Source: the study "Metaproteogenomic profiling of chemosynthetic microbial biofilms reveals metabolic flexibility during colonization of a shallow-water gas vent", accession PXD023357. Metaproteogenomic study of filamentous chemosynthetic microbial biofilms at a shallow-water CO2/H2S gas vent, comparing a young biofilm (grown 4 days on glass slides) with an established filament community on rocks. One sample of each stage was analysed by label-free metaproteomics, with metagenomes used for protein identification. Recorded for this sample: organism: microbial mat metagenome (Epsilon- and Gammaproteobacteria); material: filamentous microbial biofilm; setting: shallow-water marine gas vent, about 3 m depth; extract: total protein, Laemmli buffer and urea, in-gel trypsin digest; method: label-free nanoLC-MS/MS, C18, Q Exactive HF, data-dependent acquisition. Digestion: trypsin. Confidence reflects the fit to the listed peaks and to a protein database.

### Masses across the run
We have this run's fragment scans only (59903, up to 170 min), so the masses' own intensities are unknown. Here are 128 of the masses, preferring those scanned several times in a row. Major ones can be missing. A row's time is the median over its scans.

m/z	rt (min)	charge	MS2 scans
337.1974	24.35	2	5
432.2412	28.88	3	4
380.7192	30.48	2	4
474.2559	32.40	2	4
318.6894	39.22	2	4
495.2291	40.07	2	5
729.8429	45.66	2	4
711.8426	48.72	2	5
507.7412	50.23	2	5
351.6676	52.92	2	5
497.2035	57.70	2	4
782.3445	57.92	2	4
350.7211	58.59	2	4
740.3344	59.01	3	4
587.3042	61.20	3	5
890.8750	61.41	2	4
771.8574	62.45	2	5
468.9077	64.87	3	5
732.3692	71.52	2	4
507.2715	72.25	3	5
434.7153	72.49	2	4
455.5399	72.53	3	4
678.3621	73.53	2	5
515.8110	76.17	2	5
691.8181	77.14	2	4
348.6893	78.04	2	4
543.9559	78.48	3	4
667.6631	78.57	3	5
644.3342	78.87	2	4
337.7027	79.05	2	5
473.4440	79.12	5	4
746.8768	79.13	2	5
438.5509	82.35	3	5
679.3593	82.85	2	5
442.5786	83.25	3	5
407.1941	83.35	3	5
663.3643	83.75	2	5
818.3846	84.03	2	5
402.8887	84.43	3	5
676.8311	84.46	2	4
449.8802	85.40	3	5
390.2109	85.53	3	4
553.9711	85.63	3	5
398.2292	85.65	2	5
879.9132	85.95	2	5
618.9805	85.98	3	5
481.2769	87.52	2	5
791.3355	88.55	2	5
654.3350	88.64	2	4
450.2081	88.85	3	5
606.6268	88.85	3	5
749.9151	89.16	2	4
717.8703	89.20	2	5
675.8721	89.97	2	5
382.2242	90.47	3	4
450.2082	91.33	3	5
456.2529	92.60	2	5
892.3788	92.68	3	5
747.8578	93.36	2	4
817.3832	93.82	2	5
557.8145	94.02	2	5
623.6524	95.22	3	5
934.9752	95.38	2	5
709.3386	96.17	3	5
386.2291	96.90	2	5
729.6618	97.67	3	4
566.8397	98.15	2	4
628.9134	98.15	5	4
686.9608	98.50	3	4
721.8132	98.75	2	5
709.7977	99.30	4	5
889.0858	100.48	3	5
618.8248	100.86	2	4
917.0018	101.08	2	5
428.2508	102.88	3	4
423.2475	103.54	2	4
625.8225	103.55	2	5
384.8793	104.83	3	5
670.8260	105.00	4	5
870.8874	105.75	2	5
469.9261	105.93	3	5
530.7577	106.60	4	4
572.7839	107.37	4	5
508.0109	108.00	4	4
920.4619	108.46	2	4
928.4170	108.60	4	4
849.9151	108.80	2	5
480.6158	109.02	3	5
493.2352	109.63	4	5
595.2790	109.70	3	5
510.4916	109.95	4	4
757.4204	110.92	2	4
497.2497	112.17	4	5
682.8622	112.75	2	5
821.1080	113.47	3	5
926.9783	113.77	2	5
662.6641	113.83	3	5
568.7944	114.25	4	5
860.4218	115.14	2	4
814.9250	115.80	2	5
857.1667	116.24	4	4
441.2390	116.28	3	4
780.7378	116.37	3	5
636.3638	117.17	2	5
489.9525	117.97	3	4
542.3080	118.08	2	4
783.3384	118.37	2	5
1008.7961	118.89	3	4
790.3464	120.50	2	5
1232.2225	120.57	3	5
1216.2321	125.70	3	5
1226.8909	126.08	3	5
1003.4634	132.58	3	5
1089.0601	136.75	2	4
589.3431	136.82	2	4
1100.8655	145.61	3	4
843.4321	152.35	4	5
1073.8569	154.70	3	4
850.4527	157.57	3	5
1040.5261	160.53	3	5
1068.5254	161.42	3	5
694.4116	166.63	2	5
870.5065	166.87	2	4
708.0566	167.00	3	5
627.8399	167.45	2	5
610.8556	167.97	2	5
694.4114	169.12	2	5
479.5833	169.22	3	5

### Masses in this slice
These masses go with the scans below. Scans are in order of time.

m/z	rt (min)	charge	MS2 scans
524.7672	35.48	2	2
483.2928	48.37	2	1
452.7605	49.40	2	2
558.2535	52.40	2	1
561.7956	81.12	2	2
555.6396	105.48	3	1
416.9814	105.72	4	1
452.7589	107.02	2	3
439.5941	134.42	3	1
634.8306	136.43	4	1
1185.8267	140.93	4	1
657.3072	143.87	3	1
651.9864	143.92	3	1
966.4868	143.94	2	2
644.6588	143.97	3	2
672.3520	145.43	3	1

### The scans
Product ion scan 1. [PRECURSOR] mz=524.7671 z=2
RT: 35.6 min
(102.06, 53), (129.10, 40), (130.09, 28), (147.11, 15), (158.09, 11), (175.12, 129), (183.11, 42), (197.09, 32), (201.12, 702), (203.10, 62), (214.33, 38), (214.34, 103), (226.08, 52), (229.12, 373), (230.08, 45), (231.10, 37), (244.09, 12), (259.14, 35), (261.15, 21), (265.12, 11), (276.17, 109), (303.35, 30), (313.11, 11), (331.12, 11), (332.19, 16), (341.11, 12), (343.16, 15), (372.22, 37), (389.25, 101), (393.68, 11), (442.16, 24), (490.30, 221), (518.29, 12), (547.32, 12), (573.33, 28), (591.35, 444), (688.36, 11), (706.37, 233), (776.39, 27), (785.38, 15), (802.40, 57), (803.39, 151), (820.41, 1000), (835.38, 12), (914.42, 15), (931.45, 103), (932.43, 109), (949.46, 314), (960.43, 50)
Interpreted peaks: 175.12 -> y1 | 276.17 -> y2 | 389.25 -> y3 | 490.30 -> y4 | 591.35 -> y5 | 706.37 -> y6 | 820.41 -> y7 | 949.46 -> y8 | 229.12 -> b2 | 343.16 -> b3 | 158.09 -> y1-NH3 | 259.14 -> y2-NH3 | 372.22 -> y3-NH3 | 573.33 -> y5-H2O | 688.36 -> y6-H2O | 802.40 -> y7-H2O | 803.39 -> y7-NH3 | 931.45 -> y8-H2O | 932.43 -> y8-NH3 | 201.12 -> a2 | 203.10 -> int. TT | 226.08 -> int. EN-H2O | 230.08 -> int. ND | 244.09 -> int. EN | 313.11 -> int. NDT-H2O | 331.12 -> int. NDT | 102.06 -> immonium E
Interpretation: VENDTTLTR
Posterior probability: 0.99

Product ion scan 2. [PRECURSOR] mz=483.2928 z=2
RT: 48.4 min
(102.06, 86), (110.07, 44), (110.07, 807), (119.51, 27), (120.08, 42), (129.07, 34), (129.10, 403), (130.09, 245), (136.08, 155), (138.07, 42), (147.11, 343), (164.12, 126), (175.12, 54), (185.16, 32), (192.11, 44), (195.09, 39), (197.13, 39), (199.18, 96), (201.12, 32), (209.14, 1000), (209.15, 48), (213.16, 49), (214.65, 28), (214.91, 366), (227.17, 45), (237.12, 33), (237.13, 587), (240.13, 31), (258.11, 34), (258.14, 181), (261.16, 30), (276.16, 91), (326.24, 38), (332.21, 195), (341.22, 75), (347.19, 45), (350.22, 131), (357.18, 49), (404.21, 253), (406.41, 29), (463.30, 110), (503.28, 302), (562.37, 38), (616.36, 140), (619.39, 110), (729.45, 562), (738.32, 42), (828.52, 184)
Interpreted peaks: 147.11 -> y1 | 276.16 -> y2 | 347.19 -> y3 | 404.21 -> y4 | 503.28 -> y5 | 616.36 -> y6 | 729.45 -> y7 | 828.52 -> y8 | 237.13 -> b2 | 350.22 -> b3 | 463.30 -> b4 | 562.37 -> b5 | 619.39 -> b6 | 129.10 -> y1-H2O | 130.09 -> y1-NH3 | 258.14 -> y2-H2O | 332.21 -> b3-H2O | 209.14 -> a2 | 129.07 -> int. GA | 185.16 -> int. VL-CO | 199.18 -> int. LI-CO | 213.16 -> int. VL | 227.17 -> int. LI | 258.11 -> int. GAE | 326.24 -> int. VLI | 341.22 -> int. IVGA | 357.18 -> int. VGAE | 102.06 -> immonium E | 110.07 -> immonium H
Interpretation: HVLIVGAEK
Posterior probability: 0.99

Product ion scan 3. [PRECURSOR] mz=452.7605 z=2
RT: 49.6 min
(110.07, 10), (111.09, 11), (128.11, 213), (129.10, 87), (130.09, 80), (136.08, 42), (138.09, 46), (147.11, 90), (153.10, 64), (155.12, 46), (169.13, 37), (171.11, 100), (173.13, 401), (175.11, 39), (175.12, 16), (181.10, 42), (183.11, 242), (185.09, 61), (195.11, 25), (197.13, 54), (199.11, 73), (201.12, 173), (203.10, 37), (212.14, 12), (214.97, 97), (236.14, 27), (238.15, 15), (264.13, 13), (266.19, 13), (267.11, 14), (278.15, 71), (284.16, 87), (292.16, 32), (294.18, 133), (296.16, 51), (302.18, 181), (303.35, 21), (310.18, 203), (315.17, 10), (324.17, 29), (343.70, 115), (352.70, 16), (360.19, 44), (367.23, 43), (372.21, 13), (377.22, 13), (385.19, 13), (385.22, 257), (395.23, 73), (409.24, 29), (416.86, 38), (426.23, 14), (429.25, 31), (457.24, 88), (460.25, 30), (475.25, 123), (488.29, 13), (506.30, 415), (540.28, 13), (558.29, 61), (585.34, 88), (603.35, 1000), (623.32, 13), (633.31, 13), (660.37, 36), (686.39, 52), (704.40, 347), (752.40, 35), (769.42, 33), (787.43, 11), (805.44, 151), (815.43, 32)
Interpreted peaks: 147.11 -> y1 | 310.18 -> y2 | 409.24 -> y3 | 506.30 -> y4 | 603.35 -> y5 | 302.18 -> y5++ | 704.40 -> y6 | 352.70 -> y6++ | 805.44 -> y7 | 201.12 -> b2 | 129.10 -> y1-H2O | 130.09 -> y1-NH3 | 292.16 -> y2-H2O | 488.29 -> y4-H2O | 686.39 -> y6-H2O | 343.70 -> y6-H2O++ | 787.43 -> y7-H2O | 183.11 -> b2-H2O | 284.16 -> b3-H2O | 173.13 -> a2 | 169.13 -> int. PV-CO | 171.11 -> int. TP-CO | 175.11 -> int. TT-CO | 181.10 -> int. TP-H2O | 185.09 -> int. TT-H2O | 195.11 -> int. PP | 197.13 -> int. PV | 199.11 -> int. TP | 203.10 -> int. TT | 278.15 -> int. TPP-H2O | 294.18 -> int. PPV | 296.16 -> int. TPP | 360.19 -> int. PVY | 395.23 -> int. TPPV | 457.24 -> int. PPVY | 136.08 -> immonium Y
Interpretation: VTTPPVYK
Posterior probability: 0.99

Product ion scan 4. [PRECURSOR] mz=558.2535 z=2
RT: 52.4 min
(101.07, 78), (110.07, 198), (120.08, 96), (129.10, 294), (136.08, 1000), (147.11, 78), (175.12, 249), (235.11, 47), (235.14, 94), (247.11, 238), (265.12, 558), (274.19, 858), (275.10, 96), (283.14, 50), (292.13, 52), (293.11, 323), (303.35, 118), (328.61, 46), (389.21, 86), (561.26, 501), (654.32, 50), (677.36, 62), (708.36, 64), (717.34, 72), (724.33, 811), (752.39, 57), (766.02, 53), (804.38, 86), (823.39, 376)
Interpreted peaks: 175.12 -> y1 | 274.19 -> y2 | 389.21 -> y3 | 561.26 -> y5 | 724.33 -> y6 | 823.39 -> y7 | 293.11 -> b2 | 275.10 -> b2-H2O | 265.12 -> a2 | 136.08 -> immonium Y
Interpretation: EYVYGDDVR
Posterior probability: 0.99

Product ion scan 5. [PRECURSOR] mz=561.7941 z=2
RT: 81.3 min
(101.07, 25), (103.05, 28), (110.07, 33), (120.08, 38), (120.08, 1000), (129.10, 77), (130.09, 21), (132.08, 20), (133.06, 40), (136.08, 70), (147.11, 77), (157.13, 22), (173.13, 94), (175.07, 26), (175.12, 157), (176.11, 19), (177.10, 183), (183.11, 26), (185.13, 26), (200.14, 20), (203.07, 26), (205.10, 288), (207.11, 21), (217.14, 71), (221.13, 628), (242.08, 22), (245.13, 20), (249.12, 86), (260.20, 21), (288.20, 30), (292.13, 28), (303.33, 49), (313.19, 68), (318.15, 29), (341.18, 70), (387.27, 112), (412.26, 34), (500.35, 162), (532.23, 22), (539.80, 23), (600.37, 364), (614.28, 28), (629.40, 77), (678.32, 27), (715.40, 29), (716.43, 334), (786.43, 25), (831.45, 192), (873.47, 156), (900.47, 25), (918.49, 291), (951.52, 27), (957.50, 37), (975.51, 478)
Interpreted peaks: 175.12 -> y1 | 288.20 -> y2 | 387.27 -> y3 | 500.35 -> y4 | 629.40 -> y5 | 716.43 -> y6 | 831.45 -> y7 | 918.49 -> y8 | 975.51 -> y9 | 205.10 -> b2 | 292.13 -> b3 | 900.47 -> y8-H2O | 957.50 -> y9-H2O | 177.10 -> a2 | 175.07 -> int. SD-CO | 203.07 -> int. SD | 120.08 -> immonium F
Interpretation: FGSDSEIVIR
Posterior probability: 0.50
Runners-up: FGSDSELVIR (confidence 0.50)
Leucine and isoleucine cannot be told apart here.

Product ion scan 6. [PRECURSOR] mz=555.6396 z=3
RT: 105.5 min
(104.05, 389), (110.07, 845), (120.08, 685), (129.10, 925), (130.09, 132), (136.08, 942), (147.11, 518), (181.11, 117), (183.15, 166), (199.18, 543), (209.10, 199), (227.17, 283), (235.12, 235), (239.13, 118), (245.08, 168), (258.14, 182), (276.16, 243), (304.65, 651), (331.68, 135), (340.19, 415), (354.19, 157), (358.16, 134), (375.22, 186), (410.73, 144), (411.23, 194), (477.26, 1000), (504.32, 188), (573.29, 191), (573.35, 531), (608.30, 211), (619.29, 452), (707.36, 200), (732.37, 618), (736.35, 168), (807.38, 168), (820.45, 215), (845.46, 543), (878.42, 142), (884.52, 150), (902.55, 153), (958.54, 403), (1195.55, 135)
Interpreted peaks: 147.11 -> y1 | 276.16 -> y2 | 375.22 -> y3 | 619.29 -> y5 | 732.37 -> y6 | 845.46 -> y7 | 958.54 -> y8 | 477.26 -> b4 | 239.13 -> b4++ | 608.30 -> b5 | 304.65 -> b5++ | 707.36 -> b6 | 354.19 -> b6++ | 820.45 -> b7 | 410.73 -> b7++ | 129.10 -> y1-H2O | 130.09 -> y1-NH3 | 258.14 -> y2-H2O | 199.18 -> int. LL-CO | 227.17 -> int. LL | 235.12 -> int. PH | 245.08 -> int. DE | 358.16 -> int. LDE | 104.05 -> immonium M | 110.07 -> immonium H
Interpretation: KNPHMVLLLDEVEK
Posterior probability: 0.99

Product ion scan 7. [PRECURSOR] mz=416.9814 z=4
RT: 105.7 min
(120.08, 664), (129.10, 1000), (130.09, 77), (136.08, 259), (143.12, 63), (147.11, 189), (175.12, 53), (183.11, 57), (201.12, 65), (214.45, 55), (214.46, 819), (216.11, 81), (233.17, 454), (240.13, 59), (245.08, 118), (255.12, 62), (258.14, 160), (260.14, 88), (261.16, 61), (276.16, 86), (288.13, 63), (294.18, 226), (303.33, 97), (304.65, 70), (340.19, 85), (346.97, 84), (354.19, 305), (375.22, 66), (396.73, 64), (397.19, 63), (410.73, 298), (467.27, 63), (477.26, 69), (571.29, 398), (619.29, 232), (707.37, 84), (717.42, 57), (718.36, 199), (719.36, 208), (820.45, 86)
The same neutral mass as scan 6, in a different charge state and at about the same time. Recurring here: scan 6's b6, b6++, b7, b7++, y1, y2, y3 and y5.
Interpreted peaks: 147.11 -> y1 | 276.16 -> y2 | 375.22 -> y3 | 619.29 -> y5 | 477.26 -> b4 | 304.65 -> b5++ | 707.37 -> b6 | 354.19 -> b6++ | 820.45 -> b7 | 410.73 -> b7++ | 467.27 -> b8++ | 129.10 -> y1-H2O | 130.09 -> y1-NH3 | 258.14 -> y2-H2O
Interpretation: KNPHMVLLLDEVEK
Posterior probability: 0.99

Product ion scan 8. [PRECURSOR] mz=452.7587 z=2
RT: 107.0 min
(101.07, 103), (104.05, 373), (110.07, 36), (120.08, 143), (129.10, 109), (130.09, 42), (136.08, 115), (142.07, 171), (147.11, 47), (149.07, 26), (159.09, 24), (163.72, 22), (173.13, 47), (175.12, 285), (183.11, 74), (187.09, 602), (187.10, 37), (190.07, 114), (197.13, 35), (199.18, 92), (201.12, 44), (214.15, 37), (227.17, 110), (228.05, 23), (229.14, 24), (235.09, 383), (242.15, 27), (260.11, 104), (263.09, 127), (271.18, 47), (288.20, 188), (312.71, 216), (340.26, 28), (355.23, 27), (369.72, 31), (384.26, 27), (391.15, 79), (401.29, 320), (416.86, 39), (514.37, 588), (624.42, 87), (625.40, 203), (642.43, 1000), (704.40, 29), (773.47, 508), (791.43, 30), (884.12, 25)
Interpreted peaks: 175.12 -> y1 | 288.20 -> y2 | 401.29 -> y3 | 514.37 -> y4 | 642.43 -> y5 | 773.47 -> y6 | 263.09 -> b2 | 391.15 -> b3 | 271.18 -> y2-NH3 | 384.26 -> y3-NH3 | 625.40 -> y5-NH3 | 235.09 -> a2 | 199.18 -> int. IL-CO | 214.15 -> int. QI-CO | 227.17 -> int. IL | 242.15 -> int. QI | 260.11 -> int. MQ | 340.26 -> int. ILI | 355.23 -> int. QIL | 101.07 -> immonium Q | 104.05 -> immonium M
Interpretation: MMQILIR
Posterior probability: 0.99

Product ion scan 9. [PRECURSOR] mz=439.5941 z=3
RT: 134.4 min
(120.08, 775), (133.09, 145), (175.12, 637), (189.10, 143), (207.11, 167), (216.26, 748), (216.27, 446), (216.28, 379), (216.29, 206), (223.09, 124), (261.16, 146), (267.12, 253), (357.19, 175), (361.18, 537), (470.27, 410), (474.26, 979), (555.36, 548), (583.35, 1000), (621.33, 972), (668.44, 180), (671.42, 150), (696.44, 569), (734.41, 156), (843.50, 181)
Interpreted peaks: 175.12 -> y1 | 361.18 -> y3 | 474.26 -> y4 | 621.33 -> y5 | 734.41 -> y6 | 357.19 -> b3 | 470.27 -> b4 | 583.35 -> b5 | 696.44 -> b6 | 843.50 -> b7 | 555.36 -> a5 | 668.44 -> a6 | 261.16 -> int. LF | 120.08 -> immonium F
Interpretation: RAELLLFLADR
Posterior probability: 0.99

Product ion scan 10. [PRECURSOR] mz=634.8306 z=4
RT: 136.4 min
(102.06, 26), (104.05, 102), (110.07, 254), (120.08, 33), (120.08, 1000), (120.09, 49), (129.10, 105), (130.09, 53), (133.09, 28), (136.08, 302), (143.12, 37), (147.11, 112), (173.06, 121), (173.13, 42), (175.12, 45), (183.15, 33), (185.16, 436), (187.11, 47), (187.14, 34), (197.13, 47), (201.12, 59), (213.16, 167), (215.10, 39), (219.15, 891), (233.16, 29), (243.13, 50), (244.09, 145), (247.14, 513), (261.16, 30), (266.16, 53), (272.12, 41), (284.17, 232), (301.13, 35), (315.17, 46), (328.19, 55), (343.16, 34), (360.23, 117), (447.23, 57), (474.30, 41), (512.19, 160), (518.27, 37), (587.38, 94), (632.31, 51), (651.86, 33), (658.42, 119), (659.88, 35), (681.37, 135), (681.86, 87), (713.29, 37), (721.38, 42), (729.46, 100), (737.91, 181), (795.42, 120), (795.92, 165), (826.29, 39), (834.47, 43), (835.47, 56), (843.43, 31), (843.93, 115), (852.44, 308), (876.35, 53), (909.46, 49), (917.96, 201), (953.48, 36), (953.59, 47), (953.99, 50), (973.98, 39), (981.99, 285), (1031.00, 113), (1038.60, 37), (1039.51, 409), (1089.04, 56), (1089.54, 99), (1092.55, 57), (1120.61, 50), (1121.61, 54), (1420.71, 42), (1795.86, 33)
Interpreted peaks: 147.11 -> y1 | 284.17 -> y2 | 447.23 -> y3 | 518.27 -> y4 | 632.31 -> y5 | 1092.55 -> y9 | 681.37 -> y11++ | 737.91 -> y12++ | 795.42 -> y13++ | 852.44 -> y14++ | 917.96 -> y15++ | 953.48 -> y16++ | 981.99 -> y17++ | 1039.51 -> y18++ | 1089.04 -> y19++ | 247.14 -> b2 | 360.23 -> b3 | 129.10 -> y1-H2O | 130.09 -> y1-NH3 | 266.16 -> y2-H2O | 843.43 -> y14-H2O++ | 843.93 -> y14-NH3++ | 909.46 -> y15-NH3++ | 1031.00 -> y18-NH3++ | 219.15 -> a2 | 173.06 -> int. DG | 173.13 -> int. SL-CO | 185.16 -> int. VI-CO | 187.11 -> int. VD-CO | 201.12 -> int. SL | 213.16 -> int. VI | 215.10 -> int. VD | 244.09 -> int. DGA | 272.12 -> int. VDG | 301.13 -> int. YH | 328.19 -> int. IVD | 343.16 -> int. NDL | 104.05 -> immonium M | 110.07 -> immonium H | 120.08 -> immonium F | 136.08 -> immonium Y | 795.92 -> y13++ iso1 | 953.99 -> y16++ iso1 | 1089.54 -> y19++ iso1
Interpretation: FVIVDGAMNDLLRPSLYNAYHK
Posterior probability: 0.99

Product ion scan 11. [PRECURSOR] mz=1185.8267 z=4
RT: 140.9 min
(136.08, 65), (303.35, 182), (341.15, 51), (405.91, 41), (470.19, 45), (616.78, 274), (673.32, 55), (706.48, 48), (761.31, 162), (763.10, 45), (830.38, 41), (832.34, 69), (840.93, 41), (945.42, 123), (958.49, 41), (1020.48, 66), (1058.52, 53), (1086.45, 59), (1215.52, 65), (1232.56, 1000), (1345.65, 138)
Interpreted peaks: -
Interpretation: no confident match

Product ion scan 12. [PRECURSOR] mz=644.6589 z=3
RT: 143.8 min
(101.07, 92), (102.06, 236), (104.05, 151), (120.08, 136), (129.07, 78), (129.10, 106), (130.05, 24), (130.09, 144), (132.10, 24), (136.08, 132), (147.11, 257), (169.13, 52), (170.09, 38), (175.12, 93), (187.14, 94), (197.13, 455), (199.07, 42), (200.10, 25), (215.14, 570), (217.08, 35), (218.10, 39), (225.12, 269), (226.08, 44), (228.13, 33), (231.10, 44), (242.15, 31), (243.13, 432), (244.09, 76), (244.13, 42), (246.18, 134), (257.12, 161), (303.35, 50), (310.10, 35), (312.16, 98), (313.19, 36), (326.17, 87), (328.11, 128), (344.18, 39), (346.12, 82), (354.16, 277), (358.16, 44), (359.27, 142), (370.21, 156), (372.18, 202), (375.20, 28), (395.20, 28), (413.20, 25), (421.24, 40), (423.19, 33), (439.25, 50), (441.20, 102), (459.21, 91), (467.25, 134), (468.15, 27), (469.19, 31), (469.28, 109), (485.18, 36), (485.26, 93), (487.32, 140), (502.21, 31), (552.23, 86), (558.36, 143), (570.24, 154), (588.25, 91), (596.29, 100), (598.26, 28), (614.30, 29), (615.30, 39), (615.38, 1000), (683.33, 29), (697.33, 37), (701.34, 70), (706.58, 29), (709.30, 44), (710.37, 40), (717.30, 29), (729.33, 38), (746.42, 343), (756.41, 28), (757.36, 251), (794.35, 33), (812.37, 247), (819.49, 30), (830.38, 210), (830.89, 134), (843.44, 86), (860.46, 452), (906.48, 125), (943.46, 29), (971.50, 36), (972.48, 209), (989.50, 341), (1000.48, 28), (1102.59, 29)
Interpreted peaks: 147.11 -> y1 | 246.18 -> y2 | 359.27 -> y3 | 487.32 -> y4 | 558.36 -> y5 | 615.38 -> y6 | 746.42 -> y7 | 860.46 -> y8 | 989.50 -> y9 | 1102.59 -> y10 | 243.13 -> b2 | 372.18 -> b3 | 485.26 -> b4 | 614.30 -> b5 | 729.33 -> b6 | 830.38 -> b7 | 943.46 -> b8 | 129.10 -> y1-H2O | 130.09 -> y1-NH3 | 843.44 -> y8-NH3 | 971.50 -> y9-H2O | 972.48 -> y9-NH3 | 225.12 -> b2-H2O | 354.16 -> b3-H2O | 467.25 -> b4-H2O | 596.29 -> b5-H2O | 812.37 -> b7-H2O | 102.06 -> a1 | 215.14 -> a2 | 344.18 -> a3 | 701.34 -> a6 | 129.07 -> int. GA | 199.07 -> int. DT-H2O | 200.10 -> int. AQ | 217.08 -> int. DT | 226.08 -> int. EN-H2O | 242.15 -> int. QL | 244.09 -> int. EN | 257.12 -> int. GAQ | 313.19 -> int. AQL | 328.11 -> int. EDT-H2O | 346.12 -> int. EDT | 358.16 -> int. LED | 370.21 -> int. GAQL | 459.21 -> int. LEDT | 101.07 -> immonium Q | 104.05 -> immonium M
Interpretation: EIELEDTLENMGAQLVK
Posterior probability: 0.99

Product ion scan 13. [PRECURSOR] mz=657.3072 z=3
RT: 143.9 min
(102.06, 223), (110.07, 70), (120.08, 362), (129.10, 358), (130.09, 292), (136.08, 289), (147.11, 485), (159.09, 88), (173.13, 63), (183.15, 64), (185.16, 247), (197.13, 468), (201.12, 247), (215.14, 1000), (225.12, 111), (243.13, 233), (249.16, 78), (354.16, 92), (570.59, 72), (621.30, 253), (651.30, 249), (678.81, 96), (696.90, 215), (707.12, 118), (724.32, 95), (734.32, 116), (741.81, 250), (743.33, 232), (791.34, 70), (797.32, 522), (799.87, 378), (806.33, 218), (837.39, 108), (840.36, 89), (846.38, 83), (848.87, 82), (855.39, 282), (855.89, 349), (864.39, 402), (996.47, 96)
Interpreted peaks: 147.11 -> y1 | 621.30 -> y11++ | 678.81 -> y12++ | 743.33 -> y13++ | 799.87 -> y14++ | 864.39 -> y15++ | 243.13 -> b2 | 129.10 -> y1-H2O | 130.09 -> y1-NH3 | 734.32 -> y13-H2O++ | 855.39 -> y15-H2O++ | 855.89 -> y15-NH3++ | 225.12 -> b2-H2O | 354.16 -> b3-H2O | 102.06 -> a1 | 215.14 -> a2 | 651.30 -> precursor-H2O+++
Interpretation: EIELEDTLENMGAQLVK plus a calcium ion in place of two protons (+37.947 Da), site not determined
Posterior probability: 0.40

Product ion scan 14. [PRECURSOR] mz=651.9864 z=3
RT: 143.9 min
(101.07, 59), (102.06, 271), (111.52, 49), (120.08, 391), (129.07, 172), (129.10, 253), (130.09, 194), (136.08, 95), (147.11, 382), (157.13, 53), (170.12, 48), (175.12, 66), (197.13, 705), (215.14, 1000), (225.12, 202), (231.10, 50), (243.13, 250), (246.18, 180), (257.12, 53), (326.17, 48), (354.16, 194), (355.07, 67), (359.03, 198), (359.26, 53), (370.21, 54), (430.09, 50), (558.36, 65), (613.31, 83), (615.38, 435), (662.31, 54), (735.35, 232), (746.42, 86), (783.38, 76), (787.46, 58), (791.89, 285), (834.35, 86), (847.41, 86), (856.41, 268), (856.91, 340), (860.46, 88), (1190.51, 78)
Against scan 12, the neutral mass is about 21.98 Da heavier. Recurring here: scan 12's b2, y1, y2, y3, y5, y6, y7 and y8.
Interpreted peaks: 147.11 -> y1 | 246.18 -> y2 | 359.26 -> y3 | 558.36 -> y5 | 615.38 -> y6 | 746.42 -> y7 | 860.46 -> y8 | 613.31 -> y11++ | 735.35 -> y13++ | 791.89 -> y14++ | 856.41 -> y15++ | 243.13 -> b2 | 129.10 -> y1-H2O | 130.09 -> y1-NH3 | 662.31 -> y12-NH3++ | 783.38 -> y14-NH3++ | 847.41 -> y15-H2O++ | 225.12 -> b2-H2O | 354.16 -> b3-H2O | 1190.51 -> b10-H2O | 102.06 -> a1 | 215.14 -> a2 | 129.07 -> int. GA | 257.12 -> int. GAQ | 370.21 -> int. GAQL | 101.07 -> immonium Q | 856.91 -> y15++ iso1
Interpretation: EIELEDTLENMGAQLVK + a sodium ion in place of a proton (+21.982 Da) (site open)
Posterior probability: 0.90

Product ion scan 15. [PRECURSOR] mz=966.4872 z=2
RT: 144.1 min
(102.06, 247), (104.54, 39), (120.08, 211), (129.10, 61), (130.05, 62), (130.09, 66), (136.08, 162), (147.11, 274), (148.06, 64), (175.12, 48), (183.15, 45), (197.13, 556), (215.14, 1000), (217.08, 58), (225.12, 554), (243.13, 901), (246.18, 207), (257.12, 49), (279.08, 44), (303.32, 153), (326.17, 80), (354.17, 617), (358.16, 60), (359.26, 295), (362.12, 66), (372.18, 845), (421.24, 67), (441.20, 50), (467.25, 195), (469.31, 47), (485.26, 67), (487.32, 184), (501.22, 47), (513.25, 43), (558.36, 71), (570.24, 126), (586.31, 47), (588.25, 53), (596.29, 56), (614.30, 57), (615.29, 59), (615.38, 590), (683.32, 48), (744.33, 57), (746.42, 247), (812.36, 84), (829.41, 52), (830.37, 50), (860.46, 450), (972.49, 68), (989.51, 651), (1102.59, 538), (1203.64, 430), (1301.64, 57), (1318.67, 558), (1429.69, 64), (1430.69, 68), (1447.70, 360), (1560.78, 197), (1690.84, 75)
The same neutral mass as scan 12, in a different charge state and at about the same time. Recurring here: that scan's y3, y4, y5, y6, y7, y8, y9 and y10.
Interpreted peaks: 147.11 -> y1 | 246.18 -> y2 | 359.26 -> y3 | 487.32 -> y4 | 558.36 -> y5 | 615.38 -> y6 | 746.42 -> y7 | 860.46 -> y8 | 989.51 -> y9 | 1102.59 -> y10 | 1203.64 -> y11 | 1318.67 -> y12 | 1447.70 -> y13 | 1560.78 -> y14 | 243.13 -> b2 | 372.18 -> b3 | 485.26 -> b4 | 614.30 -> b5 | 830.37 -> b7 | 129.10 -> y1-H2O | 130.09 -> y1-NH3 | 469.31 -> y4-H2O | 972.49 -> y9-NH3 | 1301.64 -> y12-NH3 | 1429.69 -> y13-H2O | 1430.69 -> y13-NH3 | 225.12 -> b2-H2O | 354.17 -> b3-H2O | 467.25 -> b4-H2O | 596.29 -> b5-H2O | 812.36 -> b7-H2O | 102.06 -> a1 | 215.14 -> a2 | 586.31 -> a5 | 217.08 -> int. DT | 257.12 -> int. GAQ | 358.16 -> int. LED
Interpretation: EIELEDTLENMGAQLVK
Posterior probability: 0.99

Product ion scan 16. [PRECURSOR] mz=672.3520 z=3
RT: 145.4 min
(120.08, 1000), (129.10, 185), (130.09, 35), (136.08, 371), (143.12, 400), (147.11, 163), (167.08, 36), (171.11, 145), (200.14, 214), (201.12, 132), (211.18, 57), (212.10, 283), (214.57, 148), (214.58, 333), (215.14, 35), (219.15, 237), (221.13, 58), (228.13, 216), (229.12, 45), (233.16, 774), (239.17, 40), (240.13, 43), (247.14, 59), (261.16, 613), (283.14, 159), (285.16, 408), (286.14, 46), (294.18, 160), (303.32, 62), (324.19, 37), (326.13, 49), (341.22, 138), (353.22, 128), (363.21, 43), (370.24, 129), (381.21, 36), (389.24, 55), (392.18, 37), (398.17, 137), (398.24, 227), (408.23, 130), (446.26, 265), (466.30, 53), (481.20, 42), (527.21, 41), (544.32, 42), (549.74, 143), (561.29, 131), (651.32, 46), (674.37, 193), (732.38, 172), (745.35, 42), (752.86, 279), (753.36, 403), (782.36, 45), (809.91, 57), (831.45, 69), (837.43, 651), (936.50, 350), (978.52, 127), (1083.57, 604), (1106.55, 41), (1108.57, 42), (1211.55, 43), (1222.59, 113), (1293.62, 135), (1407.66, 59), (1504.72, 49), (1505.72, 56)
Interpreted peaks: 147.11 -> y1 | 294.18 -> y2 | 544.32 -> y4 | 732.38 -> y6 | 831.45 -> y7 | 978.52 -> y8 | 1222.59 -> y10 | 1293.62 -> y11 | 1407.66 -> y12 | 1504.72 -> y13 | 752.86 -> y13++ | 171.11 -> b2 | 285.16 -> b3 | 398.24 -> b4 | 129.10 -> y1-H2O | 130.09 -> y1-NH3 | 381.21 -> b4-NH3 | 143.12 -> a2 | 370.24 -> a4 | 283.14 -> int. PNA | 326.13 -> int. GMH | 341.22 -> int. LNL | 398.17 -> int. PNAD | 527.21 -> int. PNADE | 120.08 -> immonium F | 753.36 -> y13++ iso1 | 1505.72 -> y13 iso1
Interpretation: GLNLLPNADEFVGMHIFK
Posterior probability: 0.99

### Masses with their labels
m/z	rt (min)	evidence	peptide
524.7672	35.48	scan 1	VENDTTLTR
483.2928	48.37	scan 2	HVLIVGAEK
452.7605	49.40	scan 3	VTTPPVYK
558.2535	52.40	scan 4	EYVYGDDVR
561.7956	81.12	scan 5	FGSDSEIVIR (I or L uncertain)
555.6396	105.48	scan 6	KNPHMVLLLDEVEK
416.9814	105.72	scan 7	KNPHMVLLLDEVEK
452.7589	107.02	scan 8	MMQILIR
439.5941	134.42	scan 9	RAELLLFLADR
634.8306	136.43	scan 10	FVIVDGAMNDLLRPSLYNAYHK
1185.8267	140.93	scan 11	unlabelled
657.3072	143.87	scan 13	EIELEDTLENMGAQLVK with a calcium ion in place of two protons (+37.947 Da) (unlocalised) (only a guess)
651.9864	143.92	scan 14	EIELEDTLENMGAQLVK plus a sodium ion in place of a proton (+21.982 Da), site not determined
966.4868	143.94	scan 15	EIELEDTLENMGAQLVK
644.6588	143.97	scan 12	EIELEDTLENMGAQLVK
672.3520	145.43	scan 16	GLNLLPNADEFVGMHIFK